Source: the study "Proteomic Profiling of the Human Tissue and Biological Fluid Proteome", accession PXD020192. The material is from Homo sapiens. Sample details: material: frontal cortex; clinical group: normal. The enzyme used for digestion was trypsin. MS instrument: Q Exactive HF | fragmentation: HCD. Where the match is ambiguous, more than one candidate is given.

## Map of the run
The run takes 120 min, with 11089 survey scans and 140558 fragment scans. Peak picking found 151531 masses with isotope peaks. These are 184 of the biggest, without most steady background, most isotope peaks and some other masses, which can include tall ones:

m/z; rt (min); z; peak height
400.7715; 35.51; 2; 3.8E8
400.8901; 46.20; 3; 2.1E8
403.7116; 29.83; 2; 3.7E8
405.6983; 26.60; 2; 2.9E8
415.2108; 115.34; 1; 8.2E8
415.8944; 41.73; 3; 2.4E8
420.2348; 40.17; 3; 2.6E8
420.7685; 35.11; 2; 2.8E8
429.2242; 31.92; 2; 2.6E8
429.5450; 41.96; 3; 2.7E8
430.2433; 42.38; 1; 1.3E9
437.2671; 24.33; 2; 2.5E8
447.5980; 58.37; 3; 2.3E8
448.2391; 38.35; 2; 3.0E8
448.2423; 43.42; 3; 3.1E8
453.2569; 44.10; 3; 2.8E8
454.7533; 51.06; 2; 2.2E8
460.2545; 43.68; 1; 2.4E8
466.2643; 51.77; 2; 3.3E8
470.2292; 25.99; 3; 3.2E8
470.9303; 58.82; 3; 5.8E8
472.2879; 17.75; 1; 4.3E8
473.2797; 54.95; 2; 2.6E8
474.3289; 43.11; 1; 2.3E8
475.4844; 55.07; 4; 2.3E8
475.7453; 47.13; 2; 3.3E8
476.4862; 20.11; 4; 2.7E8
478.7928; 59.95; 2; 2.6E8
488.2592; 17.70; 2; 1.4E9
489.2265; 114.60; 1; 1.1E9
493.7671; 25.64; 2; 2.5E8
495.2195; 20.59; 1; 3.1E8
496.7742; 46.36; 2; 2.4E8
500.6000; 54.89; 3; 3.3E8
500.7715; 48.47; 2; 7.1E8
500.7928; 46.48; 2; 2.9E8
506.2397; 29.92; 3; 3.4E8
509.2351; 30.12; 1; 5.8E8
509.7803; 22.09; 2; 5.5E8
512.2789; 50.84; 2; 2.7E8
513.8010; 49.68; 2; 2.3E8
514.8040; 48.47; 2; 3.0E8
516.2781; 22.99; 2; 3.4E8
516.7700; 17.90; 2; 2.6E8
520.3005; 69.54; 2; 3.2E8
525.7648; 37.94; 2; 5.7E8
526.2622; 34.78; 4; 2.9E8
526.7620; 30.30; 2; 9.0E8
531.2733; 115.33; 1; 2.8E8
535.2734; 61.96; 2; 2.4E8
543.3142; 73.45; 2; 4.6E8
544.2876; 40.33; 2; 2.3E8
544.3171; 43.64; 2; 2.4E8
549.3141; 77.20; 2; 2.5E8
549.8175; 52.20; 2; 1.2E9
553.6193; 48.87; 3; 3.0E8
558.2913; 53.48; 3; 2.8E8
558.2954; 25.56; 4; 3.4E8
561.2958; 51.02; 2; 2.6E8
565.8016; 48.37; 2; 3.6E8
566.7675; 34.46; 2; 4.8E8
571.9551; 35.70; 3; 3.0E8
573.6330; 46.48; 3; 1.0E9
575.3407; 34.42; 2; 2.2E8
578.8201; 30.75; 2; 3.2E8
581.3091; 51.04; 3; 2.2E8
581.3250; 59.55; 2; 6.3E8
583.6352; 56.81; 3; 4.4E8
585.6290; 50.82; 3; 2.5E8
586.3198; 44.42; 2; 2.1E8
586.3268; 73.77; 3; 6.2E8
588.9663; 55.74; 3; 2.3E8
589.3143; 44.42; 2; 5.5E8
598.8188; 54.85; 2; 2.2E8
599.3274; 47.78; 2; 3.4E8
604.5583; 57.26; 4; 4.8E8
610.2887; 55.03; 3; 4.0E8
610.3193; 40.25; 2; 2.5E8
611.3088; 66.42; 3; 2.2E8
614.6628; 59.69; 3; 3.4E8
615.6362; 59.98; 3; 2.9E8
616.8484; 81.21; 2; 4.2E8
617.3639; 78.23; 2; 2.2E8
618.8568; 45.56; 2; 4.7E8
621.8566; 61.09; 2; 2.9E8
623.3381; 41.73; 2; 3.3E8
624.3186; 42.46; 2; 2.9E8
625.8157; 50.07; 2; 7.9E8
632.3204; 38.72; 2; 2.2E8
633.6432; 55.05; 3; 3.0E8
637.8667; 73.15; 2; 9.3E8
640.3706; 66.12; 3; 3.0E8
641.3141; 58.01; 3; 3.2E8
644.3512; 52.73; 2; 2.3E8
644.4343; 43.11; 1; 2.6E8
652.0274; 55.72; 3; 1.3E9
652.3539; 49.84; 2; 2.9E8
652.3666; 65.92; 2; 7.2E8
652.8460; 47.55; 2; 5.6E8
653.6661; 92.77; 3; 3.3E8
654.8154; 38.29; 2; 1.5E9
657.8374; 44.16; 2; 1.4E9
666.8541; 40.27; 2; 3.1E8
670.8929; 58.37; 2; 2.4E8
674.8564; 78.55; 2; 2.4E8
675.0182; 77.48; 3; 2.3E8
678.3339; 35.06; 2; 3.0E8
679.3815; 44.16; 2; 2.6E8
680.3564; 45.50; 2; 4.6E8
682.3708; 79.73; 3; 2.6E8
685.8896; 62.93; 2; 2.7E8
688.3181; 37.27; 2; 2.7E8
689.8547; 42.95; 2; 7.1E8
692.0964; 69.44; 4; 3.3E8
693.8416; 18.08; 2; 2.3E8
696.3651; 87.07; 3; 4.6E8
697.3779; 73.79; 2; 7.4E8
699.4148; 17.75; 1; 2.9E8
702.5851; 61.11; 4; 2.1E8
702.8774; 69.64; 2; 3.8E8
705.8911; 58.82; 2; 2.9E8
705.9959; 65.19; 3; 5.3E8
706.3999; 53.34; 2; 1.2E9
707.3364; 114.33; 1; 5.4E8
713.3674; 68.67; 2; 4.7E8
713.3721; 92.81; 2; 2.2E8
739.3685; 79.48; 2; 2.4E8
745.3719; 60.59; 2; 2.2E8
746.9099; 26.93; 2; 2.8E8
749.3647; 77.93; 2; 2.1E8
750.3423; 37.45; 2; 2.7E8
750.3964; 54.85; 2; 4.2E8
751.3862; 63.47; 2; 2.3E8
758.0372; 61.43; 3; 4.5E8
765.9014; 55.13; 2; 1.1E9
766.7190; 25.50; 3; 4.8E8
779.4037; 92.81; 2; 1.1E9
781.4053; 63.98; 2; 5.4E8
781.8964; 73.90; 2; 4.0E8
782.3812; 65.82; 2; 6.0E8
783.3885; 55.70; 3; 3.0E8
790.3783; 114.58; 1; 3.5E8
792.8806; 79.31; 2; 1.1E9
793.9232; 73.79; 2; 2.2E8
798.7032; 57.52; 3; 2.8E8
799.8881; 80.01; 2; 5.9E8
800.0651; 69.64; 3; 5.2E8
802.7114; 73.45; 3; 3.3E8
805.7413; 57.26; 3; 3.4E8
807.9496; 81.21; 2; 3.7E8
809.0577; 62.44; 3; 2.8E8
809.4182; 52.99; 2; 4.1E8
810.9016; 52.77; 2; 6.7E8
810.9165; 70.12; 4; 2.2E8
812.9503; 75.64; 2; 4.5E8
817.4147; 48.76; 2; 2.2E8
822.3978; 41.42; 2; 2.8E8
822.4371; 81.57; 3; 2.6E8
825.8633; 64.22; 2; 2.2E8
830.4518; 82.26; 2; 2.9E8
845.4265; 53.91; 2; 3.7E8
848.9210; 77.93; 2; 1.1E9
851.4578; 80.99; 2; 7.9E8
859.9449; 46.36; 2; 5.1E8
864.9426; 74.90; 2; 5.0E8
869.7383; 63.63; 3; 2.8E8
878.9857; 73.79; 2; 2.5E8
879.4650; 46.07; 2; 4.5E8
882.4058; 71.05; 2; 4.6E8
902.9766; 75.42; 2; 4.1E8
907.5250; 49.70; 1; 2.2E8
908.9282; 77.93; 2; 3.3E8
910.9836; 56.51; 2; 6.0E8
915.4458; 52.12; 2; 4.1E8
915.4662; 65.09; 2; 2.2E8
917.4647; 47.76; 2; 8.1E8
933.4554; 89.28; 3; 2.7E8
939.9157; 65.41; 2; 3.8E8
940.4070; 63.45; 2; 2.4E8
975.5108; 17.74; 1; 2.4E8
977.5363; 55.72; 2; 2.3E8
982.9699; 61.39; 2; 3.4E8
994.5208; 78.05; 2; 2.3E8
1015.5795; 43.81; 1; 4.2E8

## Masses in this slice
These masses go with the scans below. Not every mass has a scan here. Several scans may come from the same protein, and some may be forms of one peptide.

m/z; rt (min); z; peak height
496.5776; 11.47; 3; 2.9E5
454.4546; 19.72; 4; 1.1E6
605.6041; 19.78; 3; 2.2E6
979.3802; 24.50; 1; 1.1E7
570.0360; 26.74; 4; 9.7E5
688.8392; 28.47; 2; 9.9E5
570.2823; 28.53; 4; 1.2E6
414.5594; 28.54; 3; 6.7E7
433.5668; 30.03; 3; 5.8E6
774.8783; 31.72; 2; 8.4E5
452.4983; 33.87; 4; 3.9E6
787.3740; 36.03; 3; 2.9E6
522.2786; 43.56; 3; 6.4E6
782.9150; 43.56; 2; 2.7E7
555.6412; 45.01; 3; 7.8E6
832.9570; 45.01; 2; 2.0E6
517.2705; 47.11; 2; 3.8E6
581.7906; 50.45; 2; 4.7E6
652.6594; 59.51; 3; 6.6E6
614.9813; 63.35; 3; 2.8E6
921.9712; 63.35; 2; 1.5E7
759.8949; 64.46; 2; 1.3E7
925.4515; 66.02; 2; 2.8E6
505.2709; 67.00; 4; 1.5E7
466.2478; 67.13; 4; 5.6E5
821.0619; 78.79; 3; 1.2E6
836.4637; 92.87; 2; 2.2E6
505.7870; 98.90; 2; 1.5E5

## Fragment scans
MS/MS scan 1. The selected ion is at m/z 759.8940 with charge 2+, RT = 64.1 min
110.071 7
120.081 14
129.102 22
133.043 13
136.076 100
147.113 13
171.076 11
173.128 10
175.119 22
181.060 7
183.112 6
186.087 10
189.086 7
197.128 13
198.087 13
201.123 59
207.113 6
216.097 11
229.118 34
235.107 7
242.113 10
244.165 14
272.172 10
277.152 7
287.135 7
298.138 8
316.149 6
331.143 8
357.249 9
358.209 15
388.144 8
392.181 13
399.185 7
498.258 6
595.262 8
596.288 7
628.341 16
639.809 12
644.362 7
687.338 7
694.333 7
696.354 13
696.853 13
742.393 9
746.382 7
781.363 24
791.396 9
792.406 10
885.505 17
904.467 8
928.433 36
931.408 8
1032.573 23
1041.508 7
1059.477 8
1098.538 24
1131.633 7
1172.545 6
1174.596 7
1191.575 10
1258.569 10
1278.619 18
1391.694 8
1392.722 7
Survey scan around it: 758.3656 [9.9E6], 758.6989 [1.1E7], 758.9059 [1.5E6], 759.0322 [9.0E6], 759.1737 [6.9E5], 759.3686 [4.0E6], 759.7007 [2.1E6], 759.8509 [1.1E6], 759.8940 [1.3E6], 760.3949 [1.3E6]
Labelled peaks: 147.113 is y1 +K; 357.249 is y3 +PL; 644.362 is y6 +ASE; 885.505 is y9 +GAL; 1032.573 is y10 +F; 1131.633 is y11 +V; 388.144 is b4; 129.102 is y1-18; 120.081 is immonium F
Best match: SDGQVFGALASEPLK 0.90
Protein: Oxidation resistance protein 1 (OXR1, Q8N573)

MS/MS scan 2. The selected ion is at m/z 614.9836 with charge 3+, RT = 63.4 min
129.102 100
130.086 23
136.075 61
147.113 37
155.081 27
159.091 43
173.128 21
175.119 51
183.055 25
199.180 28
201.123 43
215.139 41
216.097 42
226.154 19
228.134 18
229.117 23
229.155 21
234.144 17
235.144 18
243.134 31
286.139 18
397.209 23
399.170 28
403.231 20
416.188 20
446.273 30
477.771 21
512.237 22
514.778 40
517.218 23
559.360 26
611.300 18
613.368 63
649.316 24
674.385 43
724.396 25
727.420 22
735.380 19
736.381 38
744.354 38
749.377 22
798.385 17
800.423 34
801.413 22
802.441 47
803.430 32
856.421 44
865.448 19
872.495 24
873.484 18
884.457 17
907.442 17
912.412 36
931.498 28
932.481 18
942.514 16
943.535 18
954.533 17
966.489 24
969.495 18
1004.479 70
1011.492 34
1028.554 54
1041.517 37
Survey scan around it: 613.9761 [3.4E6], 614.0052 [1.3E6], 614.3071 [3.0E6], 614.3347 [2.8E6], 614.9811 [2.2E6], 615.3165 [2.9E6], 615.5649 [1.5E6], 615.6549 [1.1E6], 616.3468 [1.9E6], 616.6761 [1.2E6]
Labelled peaks: 147.113 is y1 +K; 403.231 is y5; 613.368 is y7 +PL; 727.420 is y8 +N; 931.498 is y10 +GF; 1028.554 is y11 +P; 514.778 is y11(2+); 216.097 is b2 +SQ; 517.218 is b5 +SVD; 744.354 is b7 +IN; 129.102 is y1-18; 130.086 is y1-17
Best match: SQSVDINAPGFNPLAGAGK 0.99
Protein: Oxidation resistance protein 1 (OXR1, Q8N573)

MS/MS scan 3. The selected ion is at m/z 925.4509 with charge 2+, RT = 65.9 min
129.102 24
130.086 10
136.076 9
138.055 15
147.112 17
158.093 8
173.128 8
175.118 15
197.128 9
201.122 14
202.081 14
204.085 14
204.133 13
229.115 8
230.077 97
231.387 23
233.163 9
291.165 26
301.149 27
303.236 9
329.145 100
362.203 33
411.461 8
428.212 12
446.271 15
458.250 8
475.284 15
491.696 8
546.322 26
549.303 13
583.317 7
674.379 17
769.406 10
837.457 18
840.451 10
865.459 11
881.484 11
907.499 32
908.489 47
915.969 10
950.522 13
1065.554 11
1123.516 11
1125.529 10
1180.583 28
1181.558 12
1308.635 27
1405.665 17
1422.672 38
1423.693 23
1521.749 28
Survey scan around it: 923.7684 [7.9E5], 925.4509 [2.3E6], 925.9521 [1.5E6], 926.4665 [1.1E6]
Labelled peaks: 147.112 is y1 +K; 204.133 is y2 +G; 291.165 is y3 +S; 362.203 is y4 +A; 475.284 is y5 +L; 546.322 is y6 +A; 674.379 is y7 +Q; 950.522 is y9 +LY; 1065.554 is y10 +D; 1180.583 is y11 +D; 1308.635 is y12 +Q; 1422.672 is y13 +N; 1521.749 is y14 +V; 230.077 is b2 +[Carbamidomethyl]-GD; 329.145 is b3 +V; 428.212 is b4 +V; 129.102 is y1-18; 130.086 is y1-17; 1405.665 is y13-17; 202.081 is a2; 301.149 is a3; 201.122 is internal-DL-28; 229.115 is internal-DL; 136.076 is immonium Y
Best match: [Carbamidomethyl]-GDVVNQDDLYQALASGK 0.70
Protein: Glyoxylate reductase/hydroxypyruvate reductase (GRHPR, Q9UBQ7), if the peptide is right

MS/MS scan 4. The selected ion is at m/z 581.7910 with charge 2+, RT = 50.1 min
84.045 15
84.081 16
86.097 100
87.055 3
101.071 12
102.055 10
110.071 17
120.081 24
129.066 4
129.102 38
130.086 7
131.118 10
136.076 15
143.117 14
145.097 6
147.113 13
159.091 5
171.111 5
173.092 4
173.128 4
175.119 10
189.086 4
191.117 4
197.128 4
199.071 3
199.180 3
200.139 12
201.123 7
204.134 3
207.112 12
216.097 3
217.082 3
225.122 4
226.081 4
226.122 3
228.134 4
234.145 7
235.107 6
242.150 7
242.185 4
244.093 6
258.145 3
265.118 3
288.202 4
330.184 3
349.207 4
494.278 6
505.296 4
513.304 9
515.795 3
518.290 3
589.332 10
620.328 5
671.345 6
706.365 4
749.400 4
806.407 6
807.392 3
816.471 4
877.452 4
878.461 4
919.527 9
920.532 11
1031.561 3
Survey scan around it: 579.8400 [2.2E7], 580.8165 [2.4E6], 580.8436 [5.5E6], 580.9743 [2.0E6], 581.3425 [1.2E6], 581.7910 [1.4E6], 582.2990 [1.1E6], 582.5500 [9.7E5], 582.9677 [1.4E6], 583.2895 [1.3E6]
Labelled peaks: 147.113 is y1 +K; 349.207 is y3 +TT; 505.296 is y5 +GV; 620.328 is y6 +D; 806.407 is y7 +W; 244.093 is b2 +EN; 129.102 is y1-18; 130.086 is y1-17; 226.081 is b2-18; 102.055 is a1; 216.097 is a2; 258.145 is internal-GVT; 84.045 is immonium E-18; 84.081 is immonium K-17; 86.097 is immonium L/I; 87.055 is immonium N; 159.091 is immonium W
Best match: ENIWDGVTTK 0.99
Protein: Protein kinase C beta type (PRKCB, P05771)

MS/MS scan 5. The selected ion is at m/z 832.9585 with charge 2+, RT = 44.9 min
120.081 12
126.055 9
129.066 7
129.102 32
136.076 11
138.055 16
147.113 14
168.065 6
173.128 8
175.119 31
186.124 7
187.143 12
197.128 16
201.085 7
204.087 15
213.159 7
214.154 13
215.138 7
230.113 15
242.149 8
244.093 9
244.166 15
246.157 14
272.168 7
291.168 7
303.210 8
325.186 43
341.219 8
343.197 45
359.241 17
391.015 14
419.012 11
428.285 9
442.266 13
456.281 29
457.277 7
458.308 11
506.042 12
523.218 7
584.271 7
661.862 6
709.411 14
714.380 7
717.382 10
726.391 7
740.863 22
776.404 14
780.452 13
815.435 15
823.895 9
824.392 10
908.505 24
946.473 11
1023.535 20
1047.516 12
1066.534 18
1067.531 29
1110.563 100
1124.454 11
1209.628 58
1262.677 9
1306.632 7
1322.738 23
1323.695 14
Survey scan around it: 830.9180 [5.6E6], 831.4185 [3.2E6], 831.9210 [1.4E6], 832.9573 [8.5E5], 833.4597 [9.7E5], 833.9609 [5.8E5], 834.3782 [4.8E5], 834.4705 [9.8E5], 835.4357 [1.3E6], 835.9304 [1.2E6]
Labelled peaks: 175.119 is y1 +R; 246.157 is y2 +A; 359.241 is y3 +L; 458.308 is y4 +V; 709.411 is y6 +NH; 780.452 is y7 +A; 908.505 is y8 +Q; 1023.535 is y9 +D; 1110.563 is y10 +S; 1209.628 is y11 +V; 661.862 is y12(2+) +L; 215.138 is b2 +IT; 343.197 is b3 +Q; 456.281 is b4 +L; 717.382 is y13-17(2+); 197.128 is b2-18; 325.186 is b3-18; 187.143 is a2; 428.285 is a4; 213.159 is internal-LV; 214.154 is internal-QL-28; 230.113 is internal-TQ; 242.149 is internal-QL; 244.093 is internal-DQ; 341.219 is internal-QLV; 442.266 is internal-TQLV
Best match: ITQLVSDQANHVLAR 0.99
Protein: Kinesin-like protein KIF21A (KIF21A, Q7Z4S6)

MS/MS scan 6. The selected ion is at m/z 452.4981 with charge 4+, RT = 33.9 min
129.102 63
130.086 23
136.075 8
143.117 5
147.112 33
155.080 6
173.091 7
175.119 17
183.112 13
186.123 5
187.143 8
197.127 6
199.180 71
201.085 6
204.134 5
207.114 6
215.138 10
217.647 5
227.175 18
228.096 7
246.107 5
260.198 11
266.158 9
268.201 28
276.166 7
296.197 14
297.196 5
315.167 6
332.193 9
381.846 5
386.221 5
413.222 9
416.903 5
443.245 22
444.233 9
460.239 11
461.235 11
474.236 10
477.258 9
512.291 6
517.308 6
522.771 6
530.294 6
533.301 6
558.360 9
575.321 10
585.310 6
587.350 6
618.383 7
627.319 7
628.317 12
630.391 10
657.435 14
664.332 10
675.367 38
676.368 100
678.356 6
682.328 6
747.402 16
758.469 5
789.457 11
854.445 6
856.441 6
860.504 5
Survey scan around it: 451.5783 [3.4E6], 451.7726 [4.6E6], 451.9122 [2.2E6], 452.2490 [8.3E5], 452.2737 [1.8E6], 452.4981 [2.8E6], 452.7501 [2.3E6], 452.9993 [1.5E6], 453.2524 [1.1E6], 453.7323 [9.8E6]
Labelled peaks: 147.112 is y1 +K; 260.198 is y2 +L; 187.143 is y3(2+) +L; 618.383 is y6 +SSA; 860.504 is y8 +IE; 585.310 is y11(2+) +DGH; 266.158 is b2 +HK; 474.236 is b9(2+); 682.328 is b13(2+); 129.102 is y1-18; 130.086 is y1-17
Best match: HKITSADGHIESSALLK 0.90
Protein: Oxidation resistance protein 1 (OXR1, Q8N573)

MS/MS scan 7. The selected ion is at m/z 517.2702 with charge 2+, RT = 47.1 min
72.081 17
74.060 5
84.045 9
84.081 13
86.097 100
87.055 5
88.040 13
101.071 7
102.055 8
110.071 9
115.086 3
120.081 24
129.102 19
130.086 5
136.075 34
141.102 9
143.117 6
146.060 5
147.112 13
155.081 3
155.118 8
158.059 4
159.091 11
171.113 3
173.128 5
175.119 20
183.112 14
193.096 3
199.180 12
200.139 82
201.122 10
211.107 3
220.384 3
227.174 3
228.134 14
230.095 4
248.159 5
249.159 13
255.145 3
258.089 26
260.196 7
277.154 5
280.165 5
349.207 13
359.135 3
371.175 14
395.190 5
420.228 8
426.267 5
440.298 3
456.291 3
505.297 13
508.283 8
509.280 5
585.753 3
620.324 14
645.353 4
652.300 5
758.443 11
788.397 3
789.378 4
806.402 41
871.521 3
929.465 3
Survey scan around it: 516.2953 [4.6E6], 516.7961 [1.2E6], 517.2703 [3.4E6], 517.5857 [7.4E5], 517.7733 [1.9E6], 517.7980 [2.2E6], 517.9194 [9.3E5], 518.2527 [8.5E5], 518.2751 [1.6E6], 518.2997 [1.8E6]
Against scan 4, this peptide measures about 129.04 Da lighter. Recurring here: scan 4's y1, y3, y5, y6 and y7.
Labelled peaks: 147.112 is y1 +K; 248.159 is y2 +T; 349.207 is y3 +T; 505.297 is y5 +GV; 620.324 is y6 +D; 806.402 is y7 +W; 228.134 is b2 +NI; 129.102 is y1-18; 130.086 is y1-17; 788.397 is y7-18; 789.378 is y7-17; 395.190 is y7-17(2+); 211.107 is b2-17; 87.055 is a1; 200.139 is a2; 173.128 is internal-VT-28; 183.112 is internal-VT-18; 201.122 is internal-VT; 359.135 is internal-WDG; 72.081 is immonium V; 74.060 is immonium T; 84.081 is immonium K-17; 86.097 is immonium L/I; 88.040 is immonium D; 159.091 is immonium W
Best match: NIWDGVTTK 0.99
Protein: Protein kinase C beta type (PRKCB, P05771)

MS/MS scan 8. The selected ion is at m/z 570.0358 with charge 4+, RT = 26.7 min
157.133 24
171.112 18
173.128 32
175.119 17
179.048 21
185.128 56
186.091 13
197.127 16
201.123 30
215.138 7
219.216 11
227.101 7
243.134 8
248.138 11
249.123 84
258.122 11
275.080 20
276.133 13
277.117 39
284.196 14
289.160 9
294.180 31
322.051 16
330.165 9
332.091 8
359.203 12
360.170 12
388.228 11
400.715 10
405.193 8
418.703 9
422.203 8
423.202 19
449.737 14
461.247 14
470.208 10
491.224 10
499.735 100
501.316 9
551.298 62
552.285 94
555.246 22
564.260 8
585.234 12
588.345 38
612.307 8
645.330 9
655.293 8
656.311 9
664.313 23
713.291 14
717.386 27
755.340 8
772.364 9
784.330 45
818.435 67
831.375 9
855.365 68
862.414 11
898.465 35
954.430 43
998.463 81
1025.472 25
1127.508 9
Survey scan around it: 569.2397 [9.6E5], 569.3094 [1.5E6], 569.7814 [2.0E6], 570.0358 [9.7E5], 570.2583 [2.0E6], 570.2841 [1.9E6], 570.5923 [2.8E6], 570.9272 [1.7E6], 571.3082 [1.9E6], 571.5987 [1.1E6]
Labelled peaks: 175.119 is y1 +R; 359.203 is y3 +PS; 612.307 is y11(2+); 862.414 is y15(2+); 294.180 is b3-18; 171.112 is a2; 284.196 is a3
Best match: TPIIEEEQNNAANTQKHPSR 0.60
Protein: Oxidation resistance protein 1 (OXR1, Q8N573), if the peptide is right

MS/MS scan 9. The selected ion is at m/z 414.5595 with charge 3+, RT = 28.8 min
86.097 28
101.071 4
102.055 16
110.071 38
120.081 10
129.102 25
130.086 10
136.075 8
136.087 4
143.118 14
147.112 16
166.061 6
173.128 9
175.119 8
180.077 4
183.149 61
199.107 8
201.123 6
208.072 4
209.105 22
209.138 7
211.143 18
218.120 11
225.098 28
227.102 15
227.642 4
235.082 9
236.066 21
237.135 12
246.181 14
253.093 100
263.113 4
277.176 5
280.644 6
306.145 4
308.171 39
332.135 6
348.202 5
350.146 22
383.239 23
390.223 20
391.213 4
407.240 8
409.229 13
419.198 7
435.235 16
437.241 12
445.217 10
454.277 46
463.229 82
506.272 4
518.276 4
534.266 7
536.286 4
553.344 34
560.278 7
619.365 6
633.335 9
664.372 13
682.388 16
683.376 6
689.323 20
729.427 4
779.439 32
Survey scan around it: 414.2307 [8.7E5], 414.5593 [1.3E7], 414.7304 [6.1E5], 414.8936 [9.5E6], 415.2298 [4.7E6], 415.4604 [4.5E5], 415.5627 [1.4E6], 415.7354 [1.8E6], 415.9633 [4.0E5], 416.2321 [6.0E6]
Labelled peaks: 147.112 is y1 +K; 246.181 is y2 +V; 383.239 is y3 +H; 454.277 is y4 +A; 227.642 is y4(2+); 553.344 is y5 +V; 277.176 is y5(2+); 682.388 is y6 +E; 779.439 is y7 +P; 390.223 is y7(2+); 253.093 is b2 +DH; 350.146 is b3 +P; 463.229 is b4 +L; 560.278 is b5 +P; 280.644 is b5(2+); 689.323 is b6 +E; 129.102 is y1-18; 130.086 is y1-17; 664.372 is y6-18; 235.082 is b2-18; 332.135 is b3-18; 445.217 is b4-18; 225.098 is a2; 435.235 is a4; 183.149 is internal-PL-28; 199.107 is internal-PE-28; 209.105 is internal-AH; 209.138 is internal-HV-28; 211.143 is internal-PL; 227.102 is internal-PE; 237.135 is internal-HV; 308.171 is internal-VAH; 348.202 is internal-HPL; 407.240 is internal-VAHV; 437.241 is internal-PLPE; 534.266 is internal-PEVAH; 633.335 is internal-PEVAHV; 86.097 is immonium L/I; 102.055 is immonium E; 110.071 is immonium H
Best match: DHPLPEVAHVK 0.99
Protein: Cytochrome c oxidase subunit 4 isoform 1, mitochondrial (COX4I1, P13073)

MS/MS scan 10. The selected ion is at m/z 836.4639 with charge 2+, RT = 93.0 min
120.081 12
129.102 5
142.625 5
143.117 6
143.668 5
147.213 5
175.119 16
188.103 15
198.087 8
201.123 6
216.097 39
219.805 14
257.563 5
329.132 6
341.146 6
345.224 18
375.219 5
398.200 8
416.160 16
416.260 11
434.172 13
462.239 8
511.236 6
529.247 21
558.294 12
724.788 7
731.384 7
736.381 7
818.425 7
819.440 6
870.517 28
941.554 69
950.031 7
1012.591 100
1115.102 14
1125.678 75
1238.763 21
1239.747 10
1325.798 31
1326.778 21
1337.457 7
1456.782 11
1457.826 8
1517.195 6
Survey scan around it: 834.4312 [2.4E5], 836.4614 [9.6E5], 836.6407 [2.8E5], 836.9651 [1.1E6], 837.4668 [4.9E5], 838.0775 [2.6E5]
Labelled peaks: 175.119 is y1 +R; 345.224 is y3 +GL; 416.260 is y4 +A; 870.517 is y8; 941.554 is y9 +A; 1012.591 is y10 +A; 1125.678 is y11 +L; 1238.763 is y12 +L; 1325.798 is y13 +S; 216.097 is b2 +NT; 434.172 is b4 +MS; 731.384 is b7 +LLA; 198.087 is b2-18; 329.132 is b3-18; 416.160 is b4-18; 529.247 is b5-18; 188.103 is a2; 201.123 is internal-SL
Best match: NTMSLLAANNLLAGLR 0.99
Protein: Glyoxylate reductase/hydroxypyruvate reductase (GRHPR, Q9UBQ7)

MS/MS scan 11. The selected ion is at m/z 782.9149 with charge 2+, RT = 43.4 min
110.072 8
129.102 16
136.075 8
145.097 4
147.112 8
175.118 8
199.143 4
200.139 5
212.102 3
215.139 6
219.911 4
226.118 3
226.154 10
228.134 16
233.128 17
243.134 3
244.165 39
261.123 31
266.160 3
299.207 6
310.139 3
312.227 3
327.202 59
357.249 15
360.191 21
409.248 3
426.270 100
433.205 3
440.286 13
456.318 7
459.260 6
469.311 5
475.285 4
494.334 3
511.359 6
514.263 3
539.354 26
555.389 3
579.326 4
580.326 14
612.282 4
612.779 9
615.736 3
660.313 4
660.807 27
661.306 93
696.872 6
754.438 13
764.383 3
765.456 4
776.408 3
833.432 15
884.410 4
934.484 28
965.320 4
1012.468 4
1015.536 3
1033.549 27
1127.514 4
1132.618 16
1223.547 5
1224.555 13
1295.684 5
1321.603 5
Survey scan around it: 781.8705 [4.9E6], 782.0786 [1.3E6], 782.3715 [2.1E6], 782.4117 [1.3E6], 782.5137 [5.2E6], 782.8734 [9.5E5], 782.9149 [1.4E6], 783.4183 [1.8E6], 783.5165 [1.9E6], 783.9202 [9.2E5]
Labelled peaks: 147.112 is y1 +K; 475.285 is y4 +QTV; 776.408 is y7 +SVD; 833.432 is y8 +G; 934.484 is y9 +T; 1033.549 is y10 +V; 1132.618 is y11 +V; 1295.684 is y12 +Y; 696.872 is y13(2+) +P; 433.205 is b4; 129.102 is y1-18; 1015.536 is y10-18; 514.263 is b5-18; 145.097 is a2; 136.075 is immonium Y
Best match: TAPYVVTGSVDQTVK 0.99
Protein: Platelet-activating factor acetylhydrolase IB subunit beta (PAFAH1B1, P43034)

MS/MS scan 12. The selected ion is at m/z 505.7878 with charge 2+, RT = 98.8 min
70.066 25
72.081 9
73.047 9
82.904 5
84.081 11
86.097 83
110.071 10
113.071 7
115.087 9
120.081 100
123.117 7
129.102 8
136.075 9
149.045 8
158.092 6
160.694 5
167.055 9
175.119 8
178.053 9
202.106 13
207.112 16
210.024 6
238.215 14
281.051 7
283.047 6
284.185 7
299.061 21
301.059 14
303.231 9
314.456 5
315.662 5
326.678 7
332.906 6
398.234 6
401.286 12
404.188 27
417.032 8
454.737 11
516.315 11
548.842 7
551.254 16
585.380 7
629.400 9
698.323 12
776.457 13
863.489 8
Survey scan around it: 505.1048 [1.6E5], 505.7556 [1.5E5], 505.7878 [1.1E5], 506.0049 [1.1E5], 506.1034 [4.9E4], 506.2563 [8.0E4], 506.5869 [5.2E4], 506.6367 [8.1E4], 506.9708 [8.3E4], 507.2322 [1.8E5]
Labelled peaks: 175.119 is y1 +R; 401.286 is y3 +IL; 516.315 is y4 +D; 629.400 is y5 +L; 776.457 is y6 +F; 863.489 is y7 +S; 158.092 is y1-17; 207.112 is a2; 86.097 is immonium L/I; 120.081 is immonium F
Best match: FSFLDILR 0.95
Protein: TBC1 domain family member 15 (TBC1D15, Q8TC07)

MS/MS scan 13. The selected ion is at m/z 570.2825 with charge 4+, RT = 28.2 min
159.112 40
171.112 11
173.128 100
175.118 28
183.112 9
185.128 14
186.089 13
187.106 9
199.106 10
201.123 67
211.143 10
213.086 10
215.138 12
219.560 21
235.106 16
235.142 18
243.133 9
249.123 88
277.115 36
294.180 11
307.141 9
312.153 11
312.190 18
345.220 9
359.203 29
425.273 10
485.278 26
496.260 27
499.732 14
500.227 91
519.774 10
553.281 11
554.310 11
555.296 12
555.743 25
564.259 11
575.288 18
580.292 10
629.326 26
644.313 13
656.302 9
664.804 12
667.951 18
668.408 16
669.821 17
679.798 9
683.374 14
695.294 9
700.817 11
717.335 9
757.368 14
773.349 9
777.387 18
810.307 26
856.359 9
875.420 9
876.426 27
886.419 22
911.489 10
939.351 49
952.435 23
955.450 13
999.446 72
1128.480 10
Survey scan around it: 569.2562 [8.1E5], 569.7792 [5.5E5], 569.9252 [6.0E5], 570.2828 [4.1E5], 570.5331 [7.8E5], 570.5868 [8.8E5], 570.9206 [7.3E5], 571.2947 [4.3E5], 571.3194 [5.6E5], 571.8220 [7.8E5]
Labelled peaks: 175.118 is y1 +R; 359.203 is y3 +PS; 496.260 is y4 +H; 519.774 is y9(2+); 555.296 is y10(2+) +A; 669.821 is y12(2+) +NN[Deamidated]; 656.302 is y17(3+); 199.106 is b2 +TP; 312.190 is b3 +I; 425.273 is b4 +I; 554.310 is b5 +E; 683.374 is b6 +E; 294.180 is b3-18; 171.112 is a2
Best match: TPIIEEEQNN[Deamidated]AANTQKHPSR 0.55; TPIIEEEQN[Deamidated]NAANTQKHPSR 0.40
The site of the modification is ambiguous.
Protein: Oxidation resistance protein 1 (OXR1, Q8N573)

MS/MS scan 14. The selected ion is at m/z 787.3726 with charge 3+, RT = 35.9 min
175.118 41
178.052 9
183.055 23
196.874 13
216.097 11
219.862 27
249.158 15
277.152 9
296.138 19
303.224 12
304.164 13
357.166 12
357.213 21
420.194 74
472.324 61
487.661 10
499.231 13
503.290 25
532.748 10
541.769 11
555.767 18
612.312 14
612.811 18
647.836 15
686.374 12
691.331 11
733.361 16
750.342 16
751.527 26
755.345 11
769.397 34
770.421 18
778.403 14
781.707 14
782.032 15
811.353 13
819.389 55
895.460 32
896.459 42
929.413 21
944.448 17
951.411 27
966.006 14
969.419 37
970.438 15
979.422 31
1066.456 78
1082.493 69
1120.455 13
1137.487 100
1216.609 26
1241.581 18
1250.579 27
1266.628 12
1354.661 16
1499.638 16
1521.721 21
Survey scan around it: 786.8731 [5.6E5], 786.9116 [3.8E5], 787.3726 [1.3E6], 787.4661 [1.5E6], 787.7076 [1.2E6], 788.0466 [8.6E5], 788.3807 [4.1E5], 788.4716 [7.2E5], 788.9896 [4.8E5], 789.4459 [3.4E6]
Labelled peaks: 175.118 is y1 +R; 503.290 is y4 +QTV; 819.389 is y7 +SND; 979.422 is y8 +C[Carbamidomethyl]; 1066.456 is y9 +S; 1137.487 is y10 +A; 1250.579 is y11 +I; 1521.721 is y14 +GTL; 420.194 is b7(2+); 499.231 is b9(2+) +GT; 555.767 is b10(2+) +L; 612.312 is b11(2+) +I; 647.836 is b12(2+) +A; 929.413 is b17(2+); 1120.455 is y10-17; 970.438 is y18-18(2+); 781.707 is parent-17(3+); 612.811 is b11(2+) isotope
Best match: M[Oxidation]VRPNQD[Dehydrated]GTLIASC[Carbamidomethyl]SNDQTVR 0.30; M[Oxidation]VRPNQDGT[Dehydrated]LIASC[Carbamidomethyl]SNDQTVR 0.05
The site of the modification is ambiguous.
Protein: Platelet-activating factor acetylhydrolase IB subunit beta (PAFAH1B1, P43034), if the peptide is right

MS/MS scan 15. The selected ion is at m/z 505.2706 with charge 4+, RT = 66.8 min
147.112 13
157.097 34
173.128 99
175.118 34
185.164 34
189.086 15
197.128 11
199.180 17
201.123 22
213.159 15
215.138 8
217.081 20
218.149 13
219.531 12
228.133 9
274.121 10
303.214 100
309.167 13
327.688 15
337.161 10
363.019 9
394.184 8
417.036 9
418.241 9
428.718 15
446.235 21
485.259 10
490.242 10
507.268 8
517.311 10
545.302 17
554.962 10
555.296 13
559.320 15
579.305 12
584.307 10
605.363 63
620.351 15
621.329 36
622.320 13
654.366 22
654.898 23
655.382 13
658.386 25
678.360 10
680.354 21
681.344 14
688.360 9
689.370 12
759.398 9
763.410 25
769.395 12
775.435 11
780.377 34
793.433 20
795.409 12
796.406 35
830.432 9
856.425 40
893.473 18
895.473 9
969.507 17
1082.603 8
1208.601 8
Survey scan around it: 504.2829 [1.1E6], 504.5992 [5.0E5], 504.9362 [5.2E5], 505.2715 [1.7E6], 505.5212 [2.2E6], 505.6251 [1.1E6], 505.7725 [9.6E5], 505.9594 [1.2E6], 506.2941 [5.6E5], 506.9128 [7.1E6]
Labelled peaks: 175.118 is y1 +R; 303.214 is y2 +K; 418.241 is y3 +D; 517.311 is y4 +V; 654.366 is y5 +H; 327.688 is y5(2+); 769.395 is y6 +D; 856.425 is y7 +S; 428.718 is y7(2+); 969.507 is y8 +L; 485.259 is y8(2+); 1082.603 is y9 +L; 678.360 is y11(2+) +LC[Carbamidomethyl]; 763.410 is y13(2+) +GL; 554.962 is y14(3+) +H; 621.329 is y17(3+) +AGA; 157.097 is b2 +GV; 228.133 is b3 +A; 337.161 is internal-AGAH; 555.296 is y14(3+) isotope
Best match: GVAGAHGLLC[Carbamidomethyl]LLSDHVDKR 0.99
Protein: Glyoxylate reductase/hydroxypyruvate reductase (GRHPR, Q9UBQ7)

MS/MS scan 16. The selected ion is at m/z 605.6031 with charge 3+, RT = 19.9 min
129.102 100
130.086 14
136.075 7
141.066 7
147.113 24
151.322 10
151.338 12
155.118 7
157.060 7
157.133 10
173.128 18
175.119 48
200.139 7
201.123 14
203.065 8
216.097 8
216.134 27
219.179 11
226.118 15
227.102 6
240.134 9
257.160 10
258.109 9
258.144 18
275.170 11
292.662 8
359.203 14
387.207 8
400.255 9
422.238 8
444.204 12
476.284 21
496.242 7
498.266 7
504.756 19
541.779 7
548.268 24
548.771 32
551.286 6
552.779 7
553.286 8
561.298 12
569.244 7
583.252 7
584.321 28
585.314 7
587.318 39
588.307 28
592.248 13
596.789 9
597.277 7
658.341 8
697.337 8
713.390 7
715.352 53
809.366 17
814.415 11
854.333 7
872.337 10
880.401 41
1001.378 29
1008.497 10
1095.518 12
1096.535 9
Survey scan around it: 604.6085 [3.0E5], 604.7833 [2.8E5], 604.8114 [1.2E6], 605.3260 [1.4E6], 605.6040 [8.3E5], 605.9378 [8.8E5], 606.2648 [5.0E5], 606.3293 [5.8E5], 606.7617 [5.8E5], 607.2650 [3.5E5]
Labelled peaks: 147.113 is y1 +K; 444.204 is y3 +C[Carbamidomethyl]H; 658.341 is y5 +TL; 715.352 is y6 +G; 814.415 is y7 +V; 203.065 is b2 +SD; 872.337 is b8; 1001.378 is b9 +E; 129.102 is y1-18; 130.086 is y1-17; 697.337 is y6-18; 854.333 is b8-18
Best match: SDTEHSTNEVGTLC[Carbamidomethyl]HK 0.90
Protein: Oxidation resistance protein 1 (OXR1, Q8N573)

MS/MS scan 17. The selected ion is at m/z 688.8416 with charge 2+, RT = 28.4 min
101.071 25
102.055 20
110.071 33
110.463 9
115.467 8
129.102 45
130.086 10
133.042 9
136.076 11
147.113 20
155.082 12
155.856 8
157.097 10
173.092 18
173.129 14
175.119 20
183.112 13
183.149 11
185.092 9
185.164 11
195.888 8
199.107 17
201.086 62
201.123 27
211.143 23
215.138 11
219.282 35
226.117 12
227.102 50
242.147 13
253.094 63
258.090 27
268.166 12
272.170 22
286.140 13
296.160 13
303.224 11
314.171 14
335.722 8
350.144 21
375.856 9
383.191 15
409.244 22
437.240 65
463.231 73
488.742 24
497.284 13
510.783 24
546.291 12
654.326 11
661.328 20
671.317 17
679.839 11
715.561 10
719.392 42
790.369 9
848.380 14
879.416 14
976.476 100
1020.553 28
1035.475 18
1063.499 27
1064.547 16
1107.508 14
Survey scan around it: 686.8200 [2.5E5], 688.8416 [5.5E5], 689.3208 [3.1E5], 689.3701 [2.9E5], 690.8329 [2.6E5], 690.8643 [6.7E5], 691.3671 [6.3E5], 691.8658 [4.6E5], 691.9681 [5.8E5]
Labelled peaks: 147.113 is y1 +K; 719.392 is y7; 879.416 is y8 +C[Carbamidomethyl]; 976.476 is y9 +P; 488.742 is y9(2+); 1063.499 is y10 +S; 201.086 is b2 +EA; 314.171 is b3 +L; 129.102 is y1-18; 130.086 is y1-17; 296.160 is b3-18; 383.191 is b4-18; 102.055 is a1; 173.092 is a2; 679.839 is parent-18(2+); 286.140 is internal-PST; 133.042 is immonium C(cam)
Best match: EALSPC[Carbamidomethyl]PSTVSTK 0.99
Protein: Calmodulin-regulated spectrin-associated protein 2 (CAMSAP2, Q08AD1)

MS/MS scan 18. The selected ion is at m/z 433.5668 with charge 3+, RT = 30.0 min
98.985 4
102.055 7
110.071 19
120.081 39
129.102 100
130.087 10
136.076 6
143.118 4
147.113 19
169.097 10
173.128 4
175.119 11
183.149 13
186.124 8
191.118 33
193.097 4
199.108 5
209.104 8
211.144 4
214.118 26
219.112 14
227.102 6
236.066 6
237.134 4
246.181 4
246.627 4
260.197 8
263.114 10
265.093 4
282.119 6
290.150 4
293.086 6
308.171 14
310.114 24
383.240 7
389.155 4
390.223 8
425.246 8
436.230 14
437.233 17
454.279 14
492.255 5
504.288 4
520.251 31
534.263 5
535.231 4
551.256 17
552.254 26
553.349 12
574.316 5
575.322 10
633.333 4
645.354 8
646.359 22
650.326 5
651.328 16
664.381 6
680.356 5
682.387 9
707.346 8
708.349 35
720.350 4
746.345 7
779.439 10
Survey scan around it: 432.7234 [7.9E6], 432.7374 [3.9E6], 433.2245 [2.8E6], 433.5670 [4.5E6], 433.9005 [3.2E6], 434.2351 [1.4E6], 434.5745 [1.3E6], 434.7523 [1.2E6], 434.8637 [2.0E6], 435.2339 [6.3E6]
Labelled peaks: 147.113 is y1 +K; 246.181 is y2 +V; 383.240 is y3 +H; 454.279 is y4 +A; 553.349 is y5 +V; 682.387 is y6 +E; 779.439 is y7 +P; 390.223 is y7(2+); 310.114 is b2 +DH[Carbamidomethyl]; 520.251 is b4 +PL; 746.345 is b6 +PE; 129.102 is y1-18; 130.087 is y1-17; 664.381 is y6-18; 389.155 is b3-18; 282.119 is a2; 492.255 is a4; 308.171 is internal-VAH; 534.263 is internal-PEVAH; 633.333 is internal-PEVAHV; 102.055 is immonium E; 110.071 is immonium H
Best match: DH[Carbamidomethyl]PLPEVAHVK 0.35; [Carbamidomethyl]-DHPLPEVAHVK 0.35
The site of the modification is ambiguous.
Protein: Cytochrome c oxidase subunit 4 isoform 1, mitochondrial (COX4I1, P13073), if the peptide is right

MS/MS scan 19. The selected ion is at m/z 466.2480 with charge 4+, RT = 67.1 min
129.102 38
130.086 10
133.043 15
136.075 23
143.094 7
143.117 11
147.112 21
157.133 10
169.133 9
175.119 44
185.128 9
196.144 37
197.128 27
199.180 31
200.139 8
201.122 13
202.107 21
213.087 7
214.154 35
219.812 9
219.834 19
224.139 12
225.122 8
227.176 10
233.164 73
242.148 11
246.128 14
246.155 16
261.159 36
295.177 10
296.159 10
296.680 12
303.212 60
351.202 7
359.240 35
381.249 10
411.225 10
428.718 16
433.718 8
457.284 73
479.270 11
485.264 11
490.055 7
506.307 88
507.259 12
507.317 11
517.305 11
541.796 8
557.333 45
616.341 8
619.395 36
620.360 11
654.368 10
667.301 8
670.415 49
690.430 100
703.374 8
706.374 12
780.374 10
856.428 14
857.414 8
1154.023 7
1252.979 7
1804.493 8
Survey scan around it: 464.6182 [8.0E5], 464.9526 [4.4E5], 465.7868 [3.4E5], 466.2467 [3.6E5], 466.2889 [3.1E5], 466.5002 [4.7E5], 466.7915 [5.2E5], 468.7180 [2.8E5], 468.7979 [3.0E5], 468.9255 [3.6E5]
Relative to scan 15, the neutral mass is about 156.09 Da lighter. Recurring here: scan 15's y1, y2, y4, y5, y7, y7(2+) and y8(2+).
Labelled peaks: 175.119 is y1 +R; 303.212 is y2 +K; 517.305 is y4 +VD; 654.368 is y5 +H; 856.428 is y7 +SD; 428.718 is y7(2+); 485.264 is y8(2+) +L; 541.796 is y9(2+) +L; 507.259 is b6; 620.360 is b7 +L; 780.374 is b8 +C[Carbamidomethyl]; 479.270 is a6; 133.043 is immonium C(cam)
Best match: AGAHGLLC[Carbamidomethyl]LLSDHVDKR 0.99
Protein: Glyoxylate reductase/hydroxypyruvate reductase (GRHPR, Q9UBQ7)

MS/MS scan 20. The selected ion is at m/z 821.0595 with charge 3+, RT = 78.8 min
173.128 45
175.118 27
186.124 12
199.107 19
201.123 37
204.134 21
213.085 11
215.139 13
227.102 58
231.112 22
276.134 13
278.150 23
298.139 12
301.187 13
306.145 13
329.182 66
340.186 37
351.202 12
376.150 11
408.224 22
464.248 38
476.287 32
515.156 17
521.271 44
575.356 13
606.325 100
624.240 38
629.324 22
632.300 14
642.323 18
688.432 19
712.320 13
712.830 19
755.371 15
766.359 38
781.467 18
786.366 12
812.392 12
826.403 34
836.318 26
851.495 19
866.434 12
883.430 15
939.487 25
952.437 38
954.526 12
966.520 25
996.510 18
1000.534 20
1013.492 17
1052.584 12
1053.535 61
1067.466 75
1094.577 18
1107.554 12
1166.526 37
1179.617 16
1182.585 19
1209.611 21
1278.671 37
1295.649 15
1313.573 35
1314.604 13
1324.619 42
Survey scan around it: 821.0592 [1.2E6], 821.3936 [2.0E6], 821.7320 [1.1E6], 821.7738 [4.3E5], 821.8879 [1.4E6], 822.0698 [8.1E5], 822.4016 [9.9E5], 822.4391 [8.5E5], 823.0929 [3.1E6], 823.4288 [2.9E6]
Labelled peaks: 204.134 is y2 +GK; 464.248 is y4 +PY; 755.371 is y6 +YQ; 826.403 is y7 +A; 939.487 is y8 +I; 1052.584 is y9 +I; 1278.671 is y11 +PE; 306.145 is b2 +[Carbamidomethyl]-TF; 624.240 is b5 +C[Carbamidomethyl]GT; 836.318 is b7 +PD; 186.124 is y2-18; 278.150 is a2
Best match: [Carbamidomethyl]-TFC[Carbamidomethyl]GTPDYIAPEIIAYQPYGK 0.70
Protein: Protein kinase C beta type (PRKCB, P05771) (or a close relative), if the peptide is right

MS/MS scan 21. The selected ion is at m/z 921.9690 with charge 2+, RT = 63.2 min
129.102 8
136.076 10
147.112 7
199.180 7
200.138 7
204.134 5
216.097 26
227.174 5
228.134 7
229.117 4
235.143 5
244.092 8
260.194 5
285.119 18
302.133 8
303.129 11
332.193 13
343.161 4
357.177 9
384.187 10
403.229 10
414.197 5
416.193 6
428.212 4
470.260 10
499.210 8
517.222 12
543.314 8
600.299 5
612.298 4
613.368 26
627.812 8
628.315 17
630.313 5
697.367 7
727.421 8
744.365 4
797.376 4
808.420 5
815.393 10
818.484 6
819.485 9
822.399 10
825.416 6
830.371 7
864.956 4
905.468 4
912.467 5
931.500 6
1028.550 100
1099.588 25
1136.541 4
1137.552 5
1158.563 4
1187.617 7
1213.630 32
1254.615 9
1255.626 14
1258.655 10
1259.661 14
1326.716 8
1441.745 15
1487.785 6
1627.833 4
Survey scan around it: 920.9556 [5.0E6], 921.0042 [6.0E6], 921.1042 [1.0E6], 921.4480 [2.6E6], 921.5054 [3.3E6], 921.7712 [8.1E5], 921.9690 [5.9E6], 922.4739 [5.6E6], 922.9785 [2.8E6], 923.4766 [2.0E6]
The same neutral mass as scan 2, at another charge and at about the same time. Shared peaks include that scan's b2, b5, y1, y5, y7, y10 and y11.
Labelled peaks: 147.112 is y1 +K; 204.134 is y2 +G; 332.193 is y4 +GA; 403.229 is y5 +A; 613.368 is y7 +PL; 931.500 is y10 +GFN; 1028.550 is y11 +P; 1099.588 is y12 +A; 1213.630 is y13 +N; 1326.716 is y14 +I; 1441.745 is y15 +D; 1627.833 is y17 +SV; 216.097 is b2 +SQ; 303.129 is b3 +S; 517.222 is b5 +VD; 630.313 is b6 +I; 815.393 is b8 +NA; 129.102 is y1-18; 285.119 is b3-18; 384.187 is b4-18; 499.210 is b5-18; 612.298 is b6-18; 797.376 is b8-18; 200.138 is internal-IN-28; 228.134 is internal-IN; 229.117 is internal-DI; 302.133 is internal-SVD; 343.161 is internal-DIN; 414.197 is internal-DINA; 416.193 is internal-PGFN
Best match: SQSVDINAPGFNPLAGAGK 0.99
Protein: Oxidation resistance protein 1 (OXR1, Q8N573)

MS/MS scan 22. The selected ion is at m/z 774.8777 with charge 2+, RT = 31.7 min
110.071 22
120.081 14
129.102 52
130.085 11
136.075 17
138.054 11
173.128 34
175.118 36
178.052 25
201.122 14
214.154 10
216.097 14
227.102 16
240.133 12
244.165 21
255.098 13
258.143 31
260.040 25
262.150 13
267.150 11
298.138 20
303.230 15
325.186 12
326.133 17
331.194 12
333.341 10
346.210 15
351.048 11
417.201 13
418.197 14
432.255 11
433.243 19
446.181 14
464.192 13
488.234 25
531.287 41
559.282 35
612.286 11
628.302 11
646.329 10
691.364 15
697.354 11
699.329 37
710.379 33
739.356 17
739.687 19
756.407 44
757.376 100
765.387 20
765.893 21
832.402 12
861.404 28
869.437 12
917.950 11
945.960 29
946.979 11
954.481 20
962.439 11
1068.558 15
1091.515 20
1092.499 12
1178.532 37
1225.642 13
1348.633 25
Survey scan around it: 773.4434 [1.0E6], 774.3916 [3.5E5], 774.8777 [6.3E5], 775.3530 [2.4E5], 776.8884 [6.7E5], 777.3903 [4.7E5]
Labelled peaks: 175.118 is y1 +R; 262.150 is y2 +S; 559.282 is y5 +PAE; 861.404 is y8 +SSQ; 962.439 is y9 +T; 1178.532 is y11 +DT; 1348.633 is y13 +GL; 201.122 is b2 +SI; 258.143 is b3 +G; 240.133 is b3-18; 757.376 is b8-18; 173.128 is a2; 298.138 is internal-PAE
Best match: SIGLDTTSSQPAESR 0.99
Protein: Raftlin-2 (RFTN2, Q52LD8)

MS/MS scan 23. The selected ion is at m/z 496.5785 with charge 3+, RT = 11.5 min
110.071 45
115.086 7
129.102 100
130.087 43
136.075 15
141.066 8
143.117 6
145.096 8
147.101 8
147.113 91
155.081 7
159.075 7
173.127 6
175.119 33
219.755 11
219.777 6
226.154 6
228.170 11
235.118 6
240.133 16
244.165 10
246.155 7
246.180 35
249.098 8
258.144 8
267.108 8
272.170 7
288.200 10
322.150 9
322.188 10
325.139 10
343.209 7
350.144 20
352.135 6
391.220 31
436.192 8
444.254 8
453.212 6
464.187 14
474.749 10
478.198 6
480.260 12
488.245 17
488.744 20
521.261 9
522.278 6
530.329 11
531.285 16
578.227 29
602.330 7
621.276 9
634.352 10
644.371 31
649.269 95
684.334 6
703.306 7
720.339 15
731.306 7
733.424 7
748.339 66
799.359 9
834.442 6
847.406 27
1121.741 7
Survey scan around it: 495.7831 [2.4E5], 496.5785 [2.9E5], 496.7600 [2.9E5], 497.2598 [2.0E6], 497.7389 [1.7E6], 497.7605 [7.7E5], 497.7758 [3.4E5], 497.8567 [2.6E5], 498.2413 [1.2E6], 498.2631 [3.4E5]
Labelled peaks: no ion series assigned
Best match: none found

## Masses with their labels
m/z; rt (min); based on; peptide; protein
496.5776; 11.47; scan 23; not assigned; -
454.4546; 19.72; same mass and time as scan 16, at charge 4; SDTEHSTNEVGTLC[Carbamidomethyl]HK; OXR1
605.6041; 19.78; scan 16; SDTEHSTNEVGTLC[Carbamidomethyl]HK; OXR1
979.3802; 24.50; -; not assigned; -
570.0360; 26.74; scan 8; TPIIEEEQNNAANTQKHPSR (uncertain); OXR1, if the peptide is right
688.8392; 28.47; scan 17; EALSPC[Carbamidomethyl]PSTVSTK; CAMSAP2
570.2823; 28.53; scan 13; TPIIEEEQNN[Deamidated]AANTQKHPSR (site uncertain); OXR1
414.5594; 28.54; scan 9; DHPLPEVAHVK; COX4I1
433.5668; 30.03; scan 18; DH[Carbamidomethyl]PLPEVAHVK (only a guess); COX4I1, if the peptide is right
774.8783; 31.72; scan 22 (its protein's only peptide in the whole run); SIGLDTTSSQPAESR; RFTN2 (rests on one peptide)
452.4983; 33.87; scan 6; HKITSADGHIESSALLK; OXR1
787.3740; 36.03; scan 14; M[Oxidation]VRPNQD[Dehydrated]GTLIASC[Carbamidomethyl]SNDQTVR (only a guess); PAFAH1B1, if the peptide is right
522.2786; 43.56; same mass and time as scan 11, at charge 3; TAPYVVTGSVDQTVK; PAFAH1B1
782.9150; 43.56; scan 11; TAPYVVTGSVDQTVK; PAFAH1B1
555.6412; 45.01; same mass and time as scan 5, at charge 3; ITQLVSDQANHVLAR; KIF21A
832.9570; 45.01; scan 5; ITQLVSDQANHVLAR; KIF21A
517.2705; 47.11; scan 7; NIWDGVTTK; PRKCB
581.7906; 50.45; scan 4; ENIWDGVTTK; PRKCB
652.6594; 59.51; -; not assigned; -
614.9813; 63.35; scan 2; SQSVDINAPGFNPLAGAGK; OXR1
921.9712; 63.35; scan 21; SQSVDINAPGFNPLAGAGK; OXR1
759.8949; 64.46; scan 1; SDGQVFGALASEPLK; OXR1
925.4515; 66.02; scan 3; [Carbamidomethyl]-GDVVNQDDLYQALASGK (uncertain); GRHPR, if the peptide is right
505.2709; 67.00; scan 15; GVAGAHGLLC[Carbamidomethyl]LLSDHVDKR; GRHPR
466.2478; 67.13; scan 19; AGAHGLLC[Carbamidomethyl]LLSDHVDKR; GRHPR
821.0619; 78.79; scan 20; [Carbamidomethyl]-TFC[Carbamidomethyl]GTPDYIAPEIIAYQPYGK (uncertain); PRKCB (or a close relative), if the peptide is right
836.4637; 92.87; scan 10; NTMSLLAANNLLAGLR; GRHPR
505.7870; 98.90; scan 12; FSFLDILR; TBC1D15

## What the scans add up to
- Scans 1, 2, 6, 13, 16 and 21: 5 peptides of Oxidation resistance protein 1 (OXR1, Q8N573). These scans cover residues 14-32, 45-64, 397-412, 532-548 and 770-784 of its 874 residues. Scan 8 may belong here too.
- Scans 4 and 7: 2 peptides of Protein kinase C beta type (PRKCB, P05771). These scans cover residues 490-499 of its 671 residues. Scan 20 may belong here too.
- Scans 10, 15 and 19: 3 peptides of Glyoxylate reductase/hydroxypyruvate reductase (GRHPR, Q9UBQ7). These scans cover residues 48-66 and 303-318 of its 328 residues. Scan 3 may belong here too.